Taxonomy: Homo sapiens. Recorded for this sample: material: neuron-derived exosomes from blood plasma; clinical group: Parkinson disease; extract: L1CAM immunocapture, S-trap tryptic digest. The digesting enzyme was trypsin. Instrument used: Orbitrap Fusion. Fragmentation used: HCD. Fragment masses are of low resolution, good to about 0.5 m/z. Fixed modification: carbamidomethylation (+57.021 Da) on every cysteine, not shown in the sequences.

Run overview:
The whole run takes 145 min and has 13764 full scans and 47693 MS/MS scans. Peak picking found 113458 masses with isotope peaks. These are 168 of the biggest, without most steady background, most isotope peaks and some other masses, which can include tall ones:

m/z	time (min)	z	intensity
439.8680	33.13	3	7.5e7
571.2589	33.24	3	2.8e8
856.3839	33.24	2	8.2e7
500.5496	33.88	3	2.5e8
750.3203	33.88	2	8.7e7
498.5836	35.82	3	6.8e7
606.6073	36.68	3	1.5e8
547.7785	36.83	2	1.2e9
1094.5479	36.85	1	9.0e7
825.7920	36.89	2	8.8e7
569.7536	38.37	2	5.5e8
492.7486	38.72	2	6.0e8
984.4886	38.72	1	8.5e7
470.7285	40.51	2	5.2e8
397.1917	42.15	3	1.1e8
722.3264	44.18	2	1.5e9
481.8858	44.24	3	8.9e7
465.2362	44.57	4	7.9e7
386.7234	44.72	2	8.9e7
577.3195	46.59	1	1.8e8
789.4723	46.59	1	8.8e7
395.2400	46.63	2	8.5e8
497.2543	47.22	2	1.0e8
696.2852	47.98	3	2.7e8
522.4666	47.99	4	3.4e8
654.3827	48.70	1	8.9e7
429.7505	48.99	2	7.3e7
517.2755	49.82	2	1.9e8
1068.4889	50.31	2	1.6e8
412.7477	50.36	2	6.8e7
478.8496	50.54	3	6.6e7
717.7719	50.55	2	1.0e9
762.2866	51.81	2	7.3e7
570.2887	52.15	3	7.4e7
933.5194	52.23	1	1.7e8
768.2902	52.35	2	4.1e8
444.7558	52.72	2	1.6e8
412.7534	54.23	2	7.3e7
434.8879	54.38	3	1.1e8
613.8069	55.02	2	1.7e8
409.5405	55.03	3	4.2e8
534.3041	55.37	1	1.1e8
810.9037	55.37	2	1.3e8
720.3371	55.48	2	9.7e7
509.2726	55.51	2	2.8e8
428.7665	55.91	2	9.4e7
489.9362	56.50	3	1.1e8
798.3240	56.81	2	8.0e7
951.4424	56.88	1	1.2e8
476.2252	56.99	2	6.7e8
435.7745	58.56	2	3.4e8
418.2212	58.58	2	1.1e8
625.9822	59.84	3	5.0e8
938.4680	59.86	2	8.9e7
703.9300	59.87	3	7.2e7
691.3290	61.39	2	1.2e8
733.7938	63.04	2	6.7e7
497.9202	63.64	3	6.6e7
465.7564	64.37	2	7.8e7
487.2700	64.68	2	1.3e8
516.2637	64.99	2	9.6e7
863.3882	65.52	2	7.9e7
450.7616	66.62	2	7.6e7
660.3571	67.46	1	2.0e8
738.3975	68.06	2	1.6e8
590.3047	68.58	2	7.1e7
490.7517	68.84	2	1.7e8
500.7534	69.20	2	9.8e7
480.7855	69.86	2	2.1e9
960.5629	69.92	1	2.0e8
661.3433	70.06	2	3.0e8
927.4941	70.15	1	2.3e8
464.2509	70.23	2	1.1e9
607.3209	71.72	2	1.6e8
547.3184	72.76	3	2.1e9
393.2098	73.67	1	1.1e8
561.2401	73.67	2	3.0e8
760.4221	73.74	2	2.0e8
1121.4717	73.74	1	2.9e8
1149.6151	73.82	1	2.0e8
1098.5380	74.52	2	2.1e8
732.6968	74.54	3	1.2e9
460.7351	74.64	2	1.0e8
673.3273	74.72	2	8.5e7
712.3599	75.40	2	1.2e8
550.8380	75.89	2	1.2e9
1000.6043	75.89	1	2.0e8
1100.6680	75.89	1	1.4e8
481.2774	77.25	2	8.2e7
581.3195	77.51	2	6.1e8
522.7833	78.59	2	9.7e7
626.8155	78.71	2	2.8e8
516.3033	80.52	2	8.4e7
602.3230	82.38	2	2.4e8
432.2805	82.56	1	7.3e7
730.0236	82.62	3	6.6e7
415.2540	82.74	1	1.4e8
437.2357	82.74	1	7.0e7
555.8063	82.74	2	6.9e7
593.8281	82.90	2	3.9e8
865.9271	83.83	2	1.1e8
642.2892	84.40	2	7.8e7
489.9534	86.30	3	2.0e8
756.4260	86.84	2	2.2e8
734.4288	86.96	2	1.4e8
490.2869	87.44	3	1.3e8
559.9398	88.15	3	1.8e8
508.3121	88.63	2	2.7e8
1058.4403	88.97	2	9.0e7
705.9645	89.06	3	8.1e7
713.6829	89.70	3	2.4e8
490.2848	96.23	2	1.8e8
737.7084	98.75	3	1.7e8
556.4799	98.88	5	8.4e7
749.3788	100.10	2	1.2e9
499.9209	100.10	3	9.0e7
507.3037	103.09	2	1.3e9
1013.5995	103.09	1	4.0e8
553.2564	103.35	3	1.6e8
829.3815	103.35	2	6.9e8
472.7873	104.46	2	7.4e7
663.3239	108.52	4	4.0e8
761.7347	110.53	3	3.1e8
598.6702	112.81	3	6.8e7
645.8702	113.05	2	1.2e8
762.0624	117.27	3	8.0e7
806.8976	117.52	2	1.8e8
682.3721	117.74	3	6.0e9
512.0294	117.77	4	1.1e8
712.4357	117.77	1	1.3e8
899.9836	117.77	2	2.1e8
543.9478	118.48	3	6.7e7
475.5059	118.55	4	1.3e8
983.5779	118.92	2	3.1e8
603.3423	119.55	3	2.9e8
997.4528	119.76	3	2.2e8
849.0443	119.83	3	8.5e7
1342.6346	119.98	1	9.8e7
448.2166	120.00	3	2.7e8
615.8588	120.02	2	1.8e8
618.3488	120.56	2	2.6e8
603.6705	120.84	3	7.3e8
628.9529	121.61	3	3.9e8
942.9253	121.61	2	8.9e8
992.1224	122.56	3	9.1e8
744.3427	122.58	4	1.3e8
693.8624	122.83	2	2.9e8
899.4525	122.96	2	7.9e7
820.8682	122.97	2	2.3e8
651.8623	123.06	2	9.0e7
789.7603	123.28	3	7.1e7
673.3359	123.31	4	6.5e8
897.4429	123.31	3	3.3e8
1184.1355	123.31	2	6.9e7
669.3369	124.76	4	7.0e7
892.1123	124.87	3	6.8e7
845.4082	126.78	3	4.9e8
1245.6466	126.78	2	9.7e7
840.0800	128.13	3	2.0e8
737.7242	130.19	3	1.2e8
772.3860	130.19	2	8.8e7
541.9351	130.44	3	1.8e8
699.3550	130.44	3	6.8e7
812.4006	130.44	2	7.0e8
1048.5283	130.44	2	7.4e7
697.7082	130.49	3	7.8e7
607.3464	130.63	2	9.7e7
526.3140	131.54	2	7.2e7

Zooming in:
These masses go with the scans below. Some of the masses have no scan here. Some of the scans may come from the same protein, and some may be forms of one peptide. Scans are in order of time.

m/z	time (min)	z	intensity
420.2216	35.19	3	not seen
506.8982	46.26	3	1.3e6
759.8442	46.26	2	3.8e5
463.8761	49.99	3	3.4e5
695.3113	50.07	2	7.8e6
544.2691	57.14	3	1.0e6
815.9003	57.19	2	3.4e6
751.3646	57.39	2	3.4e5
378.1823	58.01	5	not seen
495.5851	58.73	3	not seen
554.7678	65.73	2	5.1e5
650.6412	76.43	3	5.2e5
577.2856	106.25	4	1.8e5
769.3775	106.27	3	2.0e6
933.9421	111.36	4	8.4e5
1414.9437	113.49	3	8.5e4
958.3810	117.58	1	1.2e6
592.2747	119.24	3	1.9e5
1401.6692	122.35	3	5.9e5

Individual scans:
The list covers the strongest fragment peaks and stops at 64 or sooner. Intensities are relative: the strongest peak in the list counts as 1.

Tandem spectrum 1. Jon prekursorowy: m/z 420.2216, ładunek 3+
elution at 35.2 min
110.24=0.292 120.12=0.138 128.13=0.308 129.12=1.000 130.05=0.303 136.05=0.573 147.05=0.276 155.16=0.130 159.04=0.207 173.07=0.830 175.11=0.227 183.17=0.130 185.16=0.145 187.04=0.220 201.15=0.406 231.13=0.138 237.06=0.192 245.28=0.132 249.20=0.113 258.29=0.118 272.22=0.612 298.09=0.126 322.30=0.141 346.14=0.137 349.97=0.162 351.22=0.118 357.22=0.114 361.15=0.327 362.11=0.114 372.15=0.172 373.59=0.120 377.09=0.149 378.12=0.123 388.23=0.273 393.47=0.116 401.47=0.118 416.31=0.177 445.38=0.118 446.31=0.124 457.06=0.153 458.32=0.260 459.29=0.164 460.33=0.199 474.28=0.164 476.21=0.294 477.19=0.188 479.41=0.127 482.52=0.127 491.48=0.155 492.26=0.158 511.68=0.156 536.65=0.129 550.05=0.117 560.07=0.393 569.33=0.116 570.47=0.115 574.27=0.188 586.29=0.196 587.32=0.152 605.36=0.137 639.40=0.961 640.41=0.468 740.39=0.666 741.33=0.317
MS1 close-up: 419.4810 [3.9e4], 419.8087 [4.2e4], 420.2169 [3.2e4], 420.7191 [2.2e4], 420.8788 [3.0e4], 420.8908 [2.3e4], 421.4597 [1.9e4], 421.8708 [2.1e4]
Fragment ions: 175.11 y1 +R, 272.22 y2 +P, 460.33 y4 +ST, 187.04 b2 +EG, 159.04 a2
Interpretation: EGASRNLASTPR
Match confidence: fairly high, 95%
Protein: Isoform 3 of TBC1 domain family member 7 (TBC1D7, Q9P0N9-3)

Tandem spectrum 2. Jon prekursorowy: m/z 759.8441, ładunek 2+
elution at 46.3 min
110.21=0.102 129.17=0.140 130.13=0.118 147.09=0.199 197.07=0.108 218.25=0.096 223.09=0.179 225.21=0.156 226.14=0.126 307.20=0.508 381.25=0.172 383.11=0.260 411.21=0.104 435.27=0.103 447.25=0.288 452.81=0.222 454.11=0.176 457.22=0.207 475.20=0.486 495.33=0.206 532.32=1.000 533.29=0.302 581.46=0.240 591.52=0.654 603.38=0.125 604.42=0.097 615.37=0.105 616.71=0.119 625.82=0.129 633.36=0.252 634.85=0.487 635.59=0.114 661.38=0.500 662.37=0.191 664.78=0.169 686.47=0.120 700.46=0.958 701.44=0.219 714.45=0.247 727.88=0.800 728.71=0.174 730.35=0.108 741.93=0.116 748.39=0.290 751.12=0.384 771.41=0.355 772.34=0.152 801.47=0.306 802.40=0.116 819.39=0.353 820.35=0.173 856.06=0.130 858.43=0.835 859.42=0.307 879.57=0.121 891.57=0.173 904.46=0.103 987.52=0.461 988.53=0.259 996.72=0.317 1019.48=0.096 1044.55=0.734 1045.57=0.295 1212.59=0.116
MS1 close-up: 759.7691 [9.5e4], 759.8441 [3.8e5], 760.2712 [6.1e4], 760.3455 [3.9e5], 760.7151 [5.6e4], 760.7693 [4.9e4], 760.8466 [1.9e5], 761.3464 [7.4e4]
Fragment ions: 147.09 y1 +K, 307.20 y2 +C, 435.27 y3 +Q, 532.32 y4 +P, 603.38 y5 +A, 700.46 y6 +P, 771.41 y7 +A, 858.43 y8 +S, 1044.55 y9 +W, 591.52 y10++ +H, 634.85 y11++ +S, 475.20 b4, 661.38 b5 +W, 748.39 b6 +S, 819.39 b7 +A, 987.52 b9 +PA, 1212.59 b11 +PQ, 129.17 y1-H2O, 457.22 b4-H2O, 730.35 b6-H2O, 801.47 b7-H2O, 223.09 a2, 447.25 a4, 633.36 a5, 751.12 parent-H2O++, 110.21 immonium H, 533.29 y4 M+1, 662.37 b5 M+1, 701.44 y6 M+1, 772.34 y7 M+1, 802.40 b7-H2O M+1, 820.35 b7 M+1, 859.42 y8 M+1, 988.53 b9 M+1, 1045.57 y9 M+1
Interpretation: SYSHWSAPAPQCK
Match confidence: high, 99%
Protein: C4b-binding protein alpha chain (C4BPA, P04003)

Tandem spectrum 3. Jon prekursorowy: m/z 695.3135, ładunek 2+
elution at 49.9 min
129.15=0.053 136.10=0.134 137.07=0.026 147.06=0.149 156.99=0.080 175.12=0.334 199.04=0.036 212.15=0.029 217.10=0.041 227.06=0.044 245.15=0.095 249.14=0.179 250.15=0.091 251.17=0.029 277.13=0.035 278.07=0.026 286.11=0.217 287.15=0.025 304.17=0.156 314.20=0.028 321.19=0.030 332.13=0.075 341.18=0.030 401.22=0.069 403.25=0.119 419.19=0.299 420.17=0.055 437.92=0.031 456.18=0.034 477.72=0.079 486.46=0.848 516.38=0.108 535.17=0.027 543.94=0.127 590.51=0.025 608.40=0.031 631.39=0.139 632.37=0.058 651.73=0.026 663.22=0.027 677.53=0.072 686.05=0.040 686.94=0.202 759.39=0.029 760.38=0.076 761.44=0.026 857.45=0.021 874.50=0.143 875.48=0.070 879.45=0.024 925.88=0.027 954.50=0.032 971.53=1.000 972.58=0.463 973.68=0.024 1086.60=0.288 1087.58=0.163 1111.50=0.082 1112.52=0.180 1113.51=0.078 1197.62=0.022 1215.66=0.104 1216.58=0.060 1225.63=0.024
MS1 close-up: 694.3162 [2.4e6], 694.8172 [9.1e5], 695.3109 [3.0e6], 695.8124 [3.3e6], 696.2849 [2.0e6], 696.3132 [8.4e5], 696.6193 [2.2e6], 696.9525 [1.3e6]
Fragment ions: 403.25 y3 +VER, 516.38 y4 +I, 631.39 y5 +D, 760.38 y6 +E, 874.50 y7 +N, 971.53 y8 +P, 486.46 y8++, 1086.60 y9 +D, 543.94 y9++, 608.40 y10++ +E, 419.19 b4, 759.39 b7 +PNE, 954.50 y8-NH3, 401.22 b4-H2O, 147.06 a2, 175.12 b2 or y1, 286.11 b3-H2O or y2-H2O, 304.17 b3 or y2, 1215.66 y10 or b11, 420.17 b4 M+1, 632.37 y5 M+1, 761.44 y6 M+1, 875.48 y7 M+1, 972.58 y8 M+1, 1087.58 y9 M+1
Interpretation: SSEDPNEDIVER
Match confidence: high, 99%
Protein: Immunoglobulin J chain (JCHAIN, P01591)

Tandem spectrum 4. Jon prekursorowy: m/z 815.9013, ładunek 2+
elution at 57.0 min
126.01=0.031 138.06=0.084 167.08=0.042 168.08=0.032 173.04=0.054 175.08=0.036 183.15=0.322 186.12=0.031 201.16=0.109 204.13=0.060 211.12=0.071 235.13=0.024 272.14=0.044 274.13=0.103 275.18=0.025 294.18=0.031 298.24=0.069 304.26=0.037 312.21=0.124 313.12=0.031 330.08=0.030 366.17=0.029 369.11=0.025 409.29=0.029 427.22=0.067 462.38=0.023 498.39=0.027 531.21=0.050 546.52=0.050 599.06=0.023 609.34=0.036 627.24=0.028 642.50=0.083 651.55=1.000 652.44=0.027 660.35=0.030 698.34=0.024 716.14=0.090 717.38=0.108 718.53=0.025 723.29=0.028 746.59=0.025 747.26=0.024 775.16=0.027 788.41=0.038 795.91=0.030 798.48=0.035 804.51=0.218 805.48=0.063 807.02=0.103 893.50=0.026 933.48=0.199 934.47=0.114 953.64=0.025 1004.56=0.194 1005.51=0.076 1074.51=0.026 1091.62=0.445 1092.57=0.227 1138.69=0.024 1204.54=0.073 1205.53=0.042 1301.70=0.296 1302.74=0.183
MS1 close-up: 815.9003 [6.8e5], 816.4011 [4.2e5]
Fragment ions: 175.08 y1 +R, 304.26 y2 +E, 531.21 y4 +QV, 660.35 y5 +E, 717.38 y6 +G, 804.51 y7 +S, 933.48 y8 +E, 1004.56 y9 +A, 1091.62 y10 +S, 1204.54 y11 +I, 1301.70 y12 +P, 651.55 y12++, 716.14 y13++ +E, 201.16 b2 +VT, 330.08 b3 +E, 427.22 b4 +P, 627.24 b6 +IS, 698.34 b7 +A, 1074.51 y10-NH3, 183.15 b2-H2O, 312.21 b3-H2O, 409.29 b4-H2O, 609.34 b6-H2O, 953.64 b10-H2O, 642.50 y12-H2O++ or y5-H2O, 807.02 parent-H2O++, 718.53 y6 M+1, 805.48 y7 M+1, 934.47 y8 M+1, 1005.51 y9 M+1, 1092.57 y10 M+1, 1205.53 y11 M+1, 1302.74 y12 M+1
Interpretation: VTEPISAESGEQVER
Match confidence: high, 99%
Protein: Apolipoprotein L1 (APOL1, O14791)

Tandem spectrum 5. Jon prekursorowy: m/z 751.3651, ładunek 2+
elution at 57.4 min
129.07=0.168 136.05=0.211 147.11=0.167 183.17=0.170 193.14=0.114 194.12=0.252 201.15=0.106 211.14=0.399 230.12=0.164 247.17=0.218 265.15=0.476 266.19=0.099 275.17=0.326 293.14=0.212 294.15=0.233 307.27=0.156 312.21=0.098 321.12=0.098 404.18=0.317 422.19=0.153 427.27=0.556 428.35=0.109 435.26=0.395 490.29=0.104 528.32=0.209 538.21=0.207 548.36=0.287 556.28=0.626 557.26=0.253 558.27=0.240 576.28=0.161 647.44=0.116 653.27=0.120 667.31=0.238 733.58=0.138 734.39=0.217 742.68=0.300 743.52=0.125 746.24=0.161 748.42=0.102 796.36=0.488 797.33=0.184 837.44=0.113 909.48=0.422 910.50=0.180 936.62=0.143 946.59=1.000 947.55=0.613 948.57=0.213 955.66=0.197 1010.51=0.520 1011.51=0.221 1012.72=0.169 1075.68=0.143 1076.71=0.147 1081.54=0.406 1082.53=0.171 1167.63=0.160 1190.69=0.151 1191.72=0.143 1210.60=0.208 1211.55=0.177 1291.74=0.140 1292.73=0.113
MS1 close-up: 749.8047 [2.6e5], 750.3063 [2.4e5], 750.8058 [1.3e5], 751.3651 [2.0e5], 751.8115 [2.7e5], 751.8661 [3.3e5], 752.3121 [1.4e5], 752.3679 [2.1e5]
Fragment ions: 147.11 y1 +K, 404.18 y3 +KE, 946.59 y9, 1075.68 y10 +E, 201.15 b2 +LS, 427.27 b4 +EP, 556.28 b5 +E, 129.07 y1-H2O, 183.17 b2-H2O, 312.21 b3-H2O, 528.32 a5, 538.21 b5-H2O or y10++, 742.68 parent-H2O++, 428.35 b4 M+1, 557.26 b5 M+1, 947.55 y9 M+1
Interpretation: LSEPEGGPEMAKEK
Match confidence: low, 40%
Protein: E3 ubiquitin-protein ligase RNF213 (RNF213, Q63HN8), if the peptide is right

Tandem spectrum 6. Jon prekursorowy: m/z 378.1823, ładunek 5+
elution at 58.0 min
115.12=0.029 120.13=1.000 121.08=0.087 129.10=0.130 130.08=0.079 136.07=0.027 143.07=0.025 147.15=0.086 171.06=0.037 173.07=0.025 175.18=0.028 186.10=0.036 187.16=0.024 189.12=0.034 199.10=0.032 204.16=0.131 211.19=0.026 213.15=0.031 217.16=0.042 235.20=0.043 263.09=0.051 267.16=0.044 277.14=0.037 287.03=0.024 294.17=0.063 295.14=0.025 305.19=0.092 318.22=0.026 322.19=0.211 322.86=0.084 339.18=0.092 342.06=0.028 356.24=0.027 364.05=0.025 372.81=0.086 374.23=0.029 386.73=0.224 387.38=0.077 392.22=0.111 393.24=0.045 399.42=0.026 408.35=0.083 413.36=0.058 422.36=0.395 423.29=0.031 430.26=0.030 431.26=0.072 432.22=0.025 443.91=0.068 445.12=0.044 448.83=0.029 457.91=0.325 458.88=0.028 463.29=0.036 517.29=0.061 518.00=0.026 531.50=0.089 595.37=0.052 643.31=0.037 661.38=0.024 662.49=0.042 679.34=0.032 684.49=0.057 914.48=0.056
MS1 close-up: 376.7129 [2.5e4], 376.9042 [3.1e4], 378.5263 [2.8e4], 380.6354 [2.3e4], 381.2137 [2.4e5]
Fragment ions: 147.15 y1 +K, 204.16 y2 +G, 305.19 y3 +T, 392.22 y4 +S, 463.29 y5 +A, 679.34 y7 +DT, 294.17 b2 +HR, 431.26 b3 +H, 643.31 b5 +PD, 322.19 b5++, 386.73 b6++ +E, 422.36 b7++ +A, 914.48 b8 +A, 457.91 b8++, 531.50 b9++ +F, 129.10 y1-H2O, 186.10 y2-H2O, 374.23 y4-H2O, 661.38 y7-H2O, 277.14 b2-NH3, 120.13 immonium F, 432.22 b3 M+1
Interpretation: HRHPDEAAFFDTASTGK
Match confidence: high, 99%
Protein: Fibrinogen alpha chain (FGA, P02671)

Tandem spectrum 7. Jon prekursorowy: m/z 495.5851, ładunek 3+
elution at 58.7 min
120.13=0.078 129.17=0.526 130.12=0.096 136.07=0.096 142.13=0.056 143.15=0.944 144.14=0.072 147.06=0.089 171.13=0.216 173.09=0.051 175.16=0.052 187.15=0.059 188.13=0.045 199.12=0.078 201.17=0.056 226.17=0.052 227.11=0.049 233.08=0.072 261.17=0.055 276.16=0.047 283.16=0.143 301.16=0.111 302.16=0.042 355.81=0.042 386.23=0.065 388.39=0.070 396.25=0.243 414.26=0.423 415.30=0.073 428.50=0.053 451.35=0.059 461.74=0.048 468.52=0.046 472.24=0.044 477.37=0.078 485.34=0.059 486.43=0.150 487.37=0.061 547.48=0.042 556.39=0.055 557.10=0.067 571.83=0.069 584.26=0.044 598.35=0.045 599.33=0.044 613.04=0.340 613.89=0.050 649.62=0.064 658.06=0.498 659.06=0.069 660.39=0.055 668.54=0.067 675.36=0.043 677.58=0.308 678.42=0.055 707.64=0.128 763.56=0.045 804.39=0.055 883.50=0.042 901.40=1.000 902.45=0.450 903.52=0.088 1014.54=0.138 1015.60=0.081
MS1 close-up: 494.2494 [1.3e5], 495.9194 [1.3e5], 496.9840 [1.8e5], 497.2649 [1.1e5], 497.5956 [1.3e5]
Fragment ions: none
Interpretation: no peptide assigned

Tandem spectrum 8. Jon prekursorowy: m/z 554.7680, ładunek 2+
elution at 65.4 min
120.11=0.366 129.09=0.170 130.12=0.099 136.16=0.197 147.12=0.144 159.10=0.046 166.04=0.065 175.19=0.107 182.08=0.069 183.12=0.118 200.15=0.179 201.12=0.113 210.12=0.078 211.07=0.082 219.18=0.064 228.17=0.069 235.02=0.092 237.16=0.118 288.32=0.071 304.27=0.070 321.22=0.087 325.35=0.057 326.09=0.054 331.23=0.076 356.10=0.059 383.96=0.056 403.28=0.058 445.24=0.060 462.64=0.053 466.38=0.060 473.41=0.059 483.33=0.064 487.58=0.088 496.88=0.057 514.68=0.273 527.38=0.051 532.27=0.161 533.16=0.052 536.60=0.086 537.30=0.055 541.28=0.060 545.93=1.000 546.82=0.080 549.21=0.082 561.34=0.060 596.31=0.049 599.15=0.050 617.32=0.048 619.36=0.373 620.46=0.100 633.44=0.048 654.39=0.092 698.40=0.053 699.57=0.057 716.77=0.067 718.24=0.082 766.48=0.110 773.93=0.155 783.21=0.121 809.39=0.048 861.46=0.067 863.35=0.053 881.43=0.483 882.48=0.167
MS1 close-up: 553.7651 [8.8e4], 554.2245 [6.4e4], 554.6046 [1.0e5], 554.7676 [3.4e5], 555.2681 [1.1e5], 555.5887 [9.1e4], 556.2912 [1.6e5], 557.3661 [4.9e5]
Fragment ions: 175.19 y1 +R, 304.27 y2 +E, 403.28 y3 +V, 532.27 y4 +E, 619.36 y5 +S, 766.48 y6 +F, 881.43 y7 +D, 228.17 b2 +QV, 863.35 y7-H2O, 210.12 b2-H2O, 211.07 b2-NH3, 326.09 b3-NH3, 200.15 a2, 545.93 parent-H2O++, 120.11 immonium F, 533.16 y4 M+1, 620.46 y5 M+1, 882.48 y7 M+1
Interpretation: QVDFSEVER
Match confidence: high, 99%
Protein: Plasminogen activator inhibitor 1 (SERPINE1, P05121)

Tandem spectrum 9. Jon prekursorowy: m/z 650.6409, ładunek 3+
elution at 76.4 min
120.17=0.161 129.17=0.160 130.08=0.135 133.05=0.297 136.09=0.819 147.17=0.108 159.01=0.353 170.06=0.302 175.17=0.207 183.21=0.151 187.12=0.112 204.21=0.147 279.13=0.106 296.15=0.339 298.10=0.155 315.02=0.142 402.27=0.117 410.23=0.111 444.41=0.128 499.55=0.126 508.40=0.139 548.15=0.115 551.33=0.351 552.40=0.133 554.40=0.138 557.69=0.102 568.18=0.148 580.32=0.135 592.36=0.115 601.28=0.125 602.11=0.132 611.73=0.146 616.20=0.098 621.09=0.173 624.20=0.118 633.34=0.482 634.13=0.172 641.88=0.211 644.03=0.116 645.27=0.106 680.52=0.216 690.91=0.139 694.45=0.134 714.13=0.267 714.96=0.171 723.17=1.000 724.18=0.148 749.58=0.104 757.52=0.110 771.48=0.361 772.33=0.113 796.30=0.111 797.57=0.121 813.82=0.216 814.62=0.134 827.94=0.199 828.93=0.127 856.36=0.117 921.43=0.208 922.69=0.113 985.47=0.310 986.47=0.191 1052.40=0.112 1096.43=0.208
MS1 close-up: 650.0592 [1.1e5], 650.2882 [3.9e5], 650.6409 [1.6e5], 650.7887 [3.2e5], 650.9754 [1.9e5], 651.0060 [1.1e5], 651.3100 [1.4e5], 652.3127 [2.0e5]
Fragment ions: 133.05 y1 +N, 296.15 y2 +Y, 499.55 b9++, 1096.43 b10 +V, 592.36 b11++ +S, 621.09 b12++ +G, 694.45 b13++ +F, 723.17 b14++ +G, 771.48 b15++ +P, 827.94 b16++ +I, 279.13 y2-NH3, 120.17 immonium F, 136.09 immonium Y
Interpretation: KPDVSHGEM(+15.99)VSGFGPIYN
Match confidence: fairly high, 95%
Protein: C4b-binding protein alpha chain (C4BPA, P04003)

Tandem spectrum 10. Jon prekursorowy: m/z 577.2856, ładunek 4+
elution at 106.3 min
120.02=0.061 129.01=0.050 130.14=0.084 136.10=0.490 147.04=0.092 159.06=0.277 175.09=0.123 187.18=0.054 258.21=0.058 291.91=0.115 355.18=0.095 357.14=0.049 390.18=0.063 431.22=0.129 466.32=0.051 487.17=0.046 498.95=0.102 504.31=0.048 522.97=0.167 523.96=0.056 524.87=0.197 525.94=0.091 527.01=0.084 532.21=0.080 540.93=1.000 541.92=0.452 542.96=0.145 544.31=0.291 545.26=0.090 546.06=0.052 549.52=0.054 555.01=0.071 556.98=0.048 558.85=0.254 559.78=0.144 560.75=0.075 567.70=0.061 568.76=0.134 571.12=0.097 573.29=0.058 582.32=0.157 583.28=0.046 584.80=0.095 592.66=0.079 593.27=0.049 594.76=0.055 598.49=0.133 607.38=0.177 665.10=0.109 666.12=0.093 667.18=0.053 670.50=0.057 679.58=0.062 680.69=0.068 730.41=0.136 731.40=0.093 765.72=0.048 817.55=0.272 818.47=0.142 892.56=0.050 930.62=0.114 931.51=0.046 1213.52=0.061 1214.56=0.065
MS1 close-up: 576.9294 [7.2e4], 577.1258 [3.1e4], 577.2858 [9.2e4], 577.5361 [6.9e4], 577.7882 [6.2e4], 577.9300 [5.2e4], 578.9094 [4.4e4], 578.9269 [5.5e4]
Fragment ions: 431.22 y3 +QQR, 544.31 y4 +L, 730.41 y5 +W, 817.55 y6 +S, 930.62 y7 +L, 390.18 b4, 556.98 b11++, 1213.52 b12 +T, 607.38 b12++, 147.04 a2, 175.09 y1 or b2, 136.10 immonium Y, 159.06 immonium W, 545.26 y4 M+1, 818.47 y6 M+1, 931.51 y7 M+1
Interpretation: SSQSLVHSDGNTYLSWLQQR
Match confidence: high, 99%
Protein: Probable non-functional immunoglobulin kappa variable 2D-24 (IGKV2D-24, A0A075B6R9) (or a close relative)

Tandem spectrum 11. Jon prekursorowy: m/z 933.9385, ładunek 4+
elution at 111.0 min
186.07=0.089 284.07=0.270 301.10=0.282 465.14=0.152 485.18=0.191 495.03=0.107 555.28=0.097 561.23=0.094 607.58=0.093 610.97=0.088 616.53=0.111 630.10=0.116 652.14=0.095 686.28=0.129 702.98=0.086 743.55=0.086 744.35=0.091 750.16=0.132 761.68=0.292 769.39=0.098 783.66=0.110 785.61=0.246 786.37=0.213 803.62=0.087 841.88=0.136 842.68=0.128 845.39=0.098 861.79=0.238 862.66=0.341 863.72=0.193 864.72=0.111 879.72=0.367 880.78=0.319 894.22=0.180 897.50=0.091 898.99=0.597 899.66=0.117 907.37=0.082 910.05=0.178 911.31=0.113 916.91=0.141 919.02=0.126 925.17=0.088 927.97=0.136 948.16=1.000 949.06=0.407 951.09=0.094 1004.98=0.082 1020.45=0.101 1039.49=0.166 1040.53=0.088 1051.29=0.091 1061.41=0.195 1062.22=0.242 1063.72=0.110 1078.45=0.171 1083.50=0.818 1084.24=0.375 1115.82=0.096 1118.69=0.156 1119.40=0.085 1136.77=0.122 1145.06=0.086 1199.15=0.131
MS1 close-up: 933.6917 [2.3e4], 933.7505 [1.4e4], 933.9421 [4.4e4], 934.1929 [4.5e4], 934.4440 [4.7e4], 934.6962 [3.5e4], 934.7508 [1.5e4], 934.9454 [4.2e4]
Fragment ions: 862.66 y7, 785.61 y13++, 899.66 y15++ +DI, 948.16 y16++ +P, 1004.98 y17++ +L, 1062.22 y18++ +N(+0.98), 1118.69 y19++ +I, 898.99 y23+++, 1083.50 y28+++, 1145.06 y30+++ +PS, 301.10 b2 +WN, 485.18 b4 +PS, 1039.49 b9, 284.07 b2-NH3, 1119.40 b10-NH3, 863.72 y7 M+1, 1040.53 b9 M+1
Interpretation: WNPSPPACEPNSCIN(+0.98)LPDIPHASWETYPRPTK
Match confidence: low, 55%
Close rivals: WNPSPPACEPN(+0.98)SCINLPDIPHASWETYPRPTK [very low, 10%]; WNPSPPACEPNSCINLPDIPHASWETYPRPTK picked at isotope +1 [very low, 10%]
Protein: C4b-binding protein alpha chain (C4BPA, P04003), if the peptide is right

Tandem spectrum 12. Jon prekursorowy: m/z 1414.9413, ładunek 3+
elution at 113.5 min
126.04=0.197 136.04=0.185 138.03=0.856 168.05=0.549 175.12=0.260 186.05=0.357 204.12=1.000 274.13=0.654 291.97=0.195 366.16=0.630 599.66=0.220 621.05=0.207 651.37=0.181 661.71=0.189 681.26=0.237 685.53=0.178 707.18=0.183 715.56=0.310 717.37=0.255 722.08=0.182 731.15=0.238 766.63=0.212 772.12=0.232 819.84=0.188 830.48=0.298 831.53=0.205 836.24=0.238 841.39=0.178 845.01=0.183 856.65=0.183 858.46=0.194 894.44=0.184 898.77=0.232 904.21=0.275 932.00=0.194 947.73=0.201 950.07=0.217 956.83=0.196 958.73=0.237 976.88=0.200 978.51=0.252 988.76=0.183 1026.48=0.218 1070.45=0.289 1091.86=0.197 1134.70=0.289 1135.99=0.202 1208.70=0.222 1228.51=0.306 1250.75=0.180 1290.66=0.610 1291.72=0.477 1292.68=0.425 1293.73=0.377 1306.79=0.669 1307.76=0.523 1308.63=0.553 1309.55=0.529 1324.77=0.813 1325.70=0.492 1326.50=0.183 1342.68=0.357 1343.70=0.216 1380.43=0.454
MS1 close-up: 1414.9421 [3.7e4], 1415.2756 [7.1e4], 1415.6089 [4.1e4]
Fragment ions: 175.12 y1 +R, 717.37 y5, 978.51 y7 +TC, 1208.70 y9 +TE, 731.15 b6, 366.16 b6++, 830.48 b7 +V, 651.37 b11++, 715.56 b12++ +Q, 772.12 b13++ +I, 1250.75 y21++ or b22-NH3++, 136.04 immonium Y, 831.53 b7 M+1
Interpretation: KCDPTEVELDNQIVTATQSNICDEDSATETCYTYDR picked at isotope +1
Match confidence: low, 40%
Protein: Immunoglobulin J chain (JCHAIN, P01591), if the peptide is right

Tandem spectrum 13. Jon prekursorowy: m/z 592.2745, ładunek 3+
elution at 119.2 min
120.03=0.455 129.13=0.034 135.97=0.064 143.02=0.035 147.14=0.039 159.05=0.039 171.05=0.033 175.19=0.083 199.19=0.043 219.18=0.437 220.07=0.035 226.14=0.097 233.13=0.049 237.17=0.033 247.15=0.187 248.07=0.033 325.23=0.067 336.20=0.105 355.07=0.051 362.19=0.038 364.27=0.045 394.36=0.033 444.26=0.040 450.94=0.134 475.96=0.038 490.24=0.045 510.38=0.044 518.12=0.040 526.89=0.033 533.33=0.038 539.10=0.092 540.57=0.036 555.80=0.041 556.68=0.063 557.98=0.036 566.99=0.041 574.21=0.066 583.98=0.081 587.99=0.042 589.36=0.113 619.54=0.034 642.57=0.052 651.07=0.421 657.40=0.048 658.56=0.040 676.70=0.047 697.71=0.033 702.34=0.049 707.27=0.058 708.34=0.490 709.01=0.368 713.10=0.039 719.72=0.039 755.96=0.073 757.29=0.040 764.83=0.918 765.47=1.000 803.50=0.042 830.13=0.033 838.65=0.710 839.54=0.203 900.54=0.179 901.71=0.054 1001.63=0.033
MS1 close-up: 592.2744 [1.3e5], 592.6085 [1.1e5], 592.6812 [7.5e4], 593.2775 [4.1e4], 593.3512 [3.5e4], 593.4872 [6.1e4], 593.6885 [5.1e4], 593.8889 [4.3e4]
Fragment ions: 450.94 b4, 226.14 b4++, 708.34 b7 +GTV, 651.07 b12++, 490.24 b5-H2O, 120.03 immonium F
Interpretation: HN(+0.98)PTGTVLFM(+15.99)GQVMEP
Match confidence: low, 45%
Close rivals: HN(+0.98)PTGTVLFMGQVM(+15.99)EP [very low, 30%]
Too few site-determining ions to place the modification firmly.
Protein: Plasminogen activator inhibitor 1 (SERPINE1, P05121), if the peptide is right

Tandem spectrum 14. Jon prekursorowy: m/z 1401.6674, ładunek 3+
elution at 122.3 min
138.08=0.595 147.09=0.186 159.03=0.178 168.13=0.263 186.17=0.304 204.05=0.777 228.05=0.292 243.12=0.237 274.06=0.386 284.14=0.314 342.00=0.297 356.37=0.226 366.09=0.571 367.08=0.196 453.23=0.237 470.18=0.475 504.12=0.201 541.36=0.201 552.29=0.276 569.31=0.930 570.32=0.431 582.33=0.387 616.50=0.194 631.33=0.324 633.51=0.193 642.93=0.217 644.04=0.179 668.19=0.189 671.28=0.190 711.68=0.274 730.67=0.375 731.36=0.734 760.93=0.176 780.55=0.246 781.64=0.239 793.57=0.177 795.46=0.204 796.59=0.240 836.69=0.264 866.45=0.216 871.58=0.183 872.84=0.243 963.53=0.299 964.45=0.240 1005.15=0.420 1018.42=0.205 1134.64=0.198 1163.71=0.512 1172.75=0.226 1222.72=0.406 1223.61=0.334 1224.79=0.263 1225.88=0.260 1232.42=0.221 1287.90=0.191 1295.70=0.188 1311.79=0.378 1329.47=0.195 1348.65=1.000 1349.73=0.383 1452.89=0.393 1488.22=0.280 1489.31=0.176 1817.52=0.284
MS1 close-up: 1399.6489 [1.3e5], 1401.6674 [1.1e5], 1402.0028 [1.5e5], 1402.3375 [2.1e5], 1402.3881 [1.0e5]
Fragment ions: 147.09 y1 +K, 1348.65 y12, 1232.42 y23++, 1817.52 y35++, 228.05 b2 +VQ, 356.37 b3 +Q, 470.18 b4 +N, 569.31 b5 +V, 243.12 y2-NH3, 671.28 y6-NH3, 1018.42 y9-NH3, 453.23 b4-NH3, 552.29 b5-NH3, 1295.70 b26-H2O++, 541.36 a5, 159.03 immonium W, 570.32 b5 M+1, 1349.73 y12 M+1
Interpretation: VQQNVPSGTDTGDPQSKPLGDWAAGTMDPESSIFIEDAIK picked at isotope +1
Match confidence: low, 45%
Close rivals: VQQNVPSGTDTGDPQ(+0.98)SKPLGDWAAGTMDPESSIFIEDAIK [very low, 5%]
Deamidation and a 13C precursor both add about 1 Da.
Protein: Apolipoprotein L1 (APOL1, O14791), if the peptide is right

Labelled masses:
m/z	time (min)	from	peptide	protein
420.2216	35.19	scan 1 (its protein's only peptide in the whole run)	EGASRNLASTPR	TBC1D7 (rests on one peptide)
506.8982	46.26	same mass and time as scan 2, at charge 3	SYSHWSAPAPQCK	C4BPA
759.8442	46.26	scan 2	SYSHWSAPAPQCK	C4BPA
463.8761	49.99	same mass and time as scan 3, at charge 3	SSEDPNEDIVER	JCHAIN
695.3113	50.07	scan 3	SSEDPNEDIVER	JCHAIN
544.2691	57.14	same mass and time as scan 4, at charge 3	VTEPISAESGEQVER	APOL1
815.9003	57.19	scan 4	VTEPISAESGEQVER	APOL1
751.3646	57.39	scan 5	LSEPEGGPEMAKEK (only a guess)	RNF213, if the peptide is right
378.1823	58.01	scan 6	HRHPDEAAFFDTASTGK	FGA
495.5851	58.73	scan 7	unknown	-
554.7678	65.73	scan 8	QVDFSEVER	SERPINE1
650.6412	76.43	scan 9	KPDVSHGEM(+15.99)VSGFGPIYN	C4BPA
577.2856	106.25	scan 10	SSQSLVHSDGNTYLSWLQQR	IGKV2D-24 (or a close relative)
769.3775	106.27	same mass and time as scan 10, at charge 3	SSQSLVHSDGNTYLSWLQQR	IGKV2D-24 (or a close relative)
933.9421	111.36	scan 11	WNPSPPACEPNSCIN(+0.98)LPDIPHASWETYPRPTK (uncertain)	C4BPA, if the peptide is right
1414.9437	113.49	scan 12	KCDPTEVELDNQIVTATQSNICDEDSATETCYTYDR picked at isotope +1 (only a guess)	JCHAIN, if the peptide is right
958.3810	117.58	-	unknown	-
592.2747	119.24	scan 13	HN(+0.98)PTGTVLFM(+15.99)GQVMEP (only a guess)	SERPINE1, if the peptide is right
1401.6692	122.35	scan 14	VQQNVPSGTDTGDPQSKPLGDWAAGTMDPESSIFIEDAIK picked at isotope +1 (only a guess)	APOL1, if the peptide is right

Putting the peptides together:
- Scans 2 and 9: 2 peptides of C4b-binding protein alpha chain (C4BPA, P04003). These scans cover residues 241-258 and 469-481 of its 597 residues. Scan 11 may belong here too.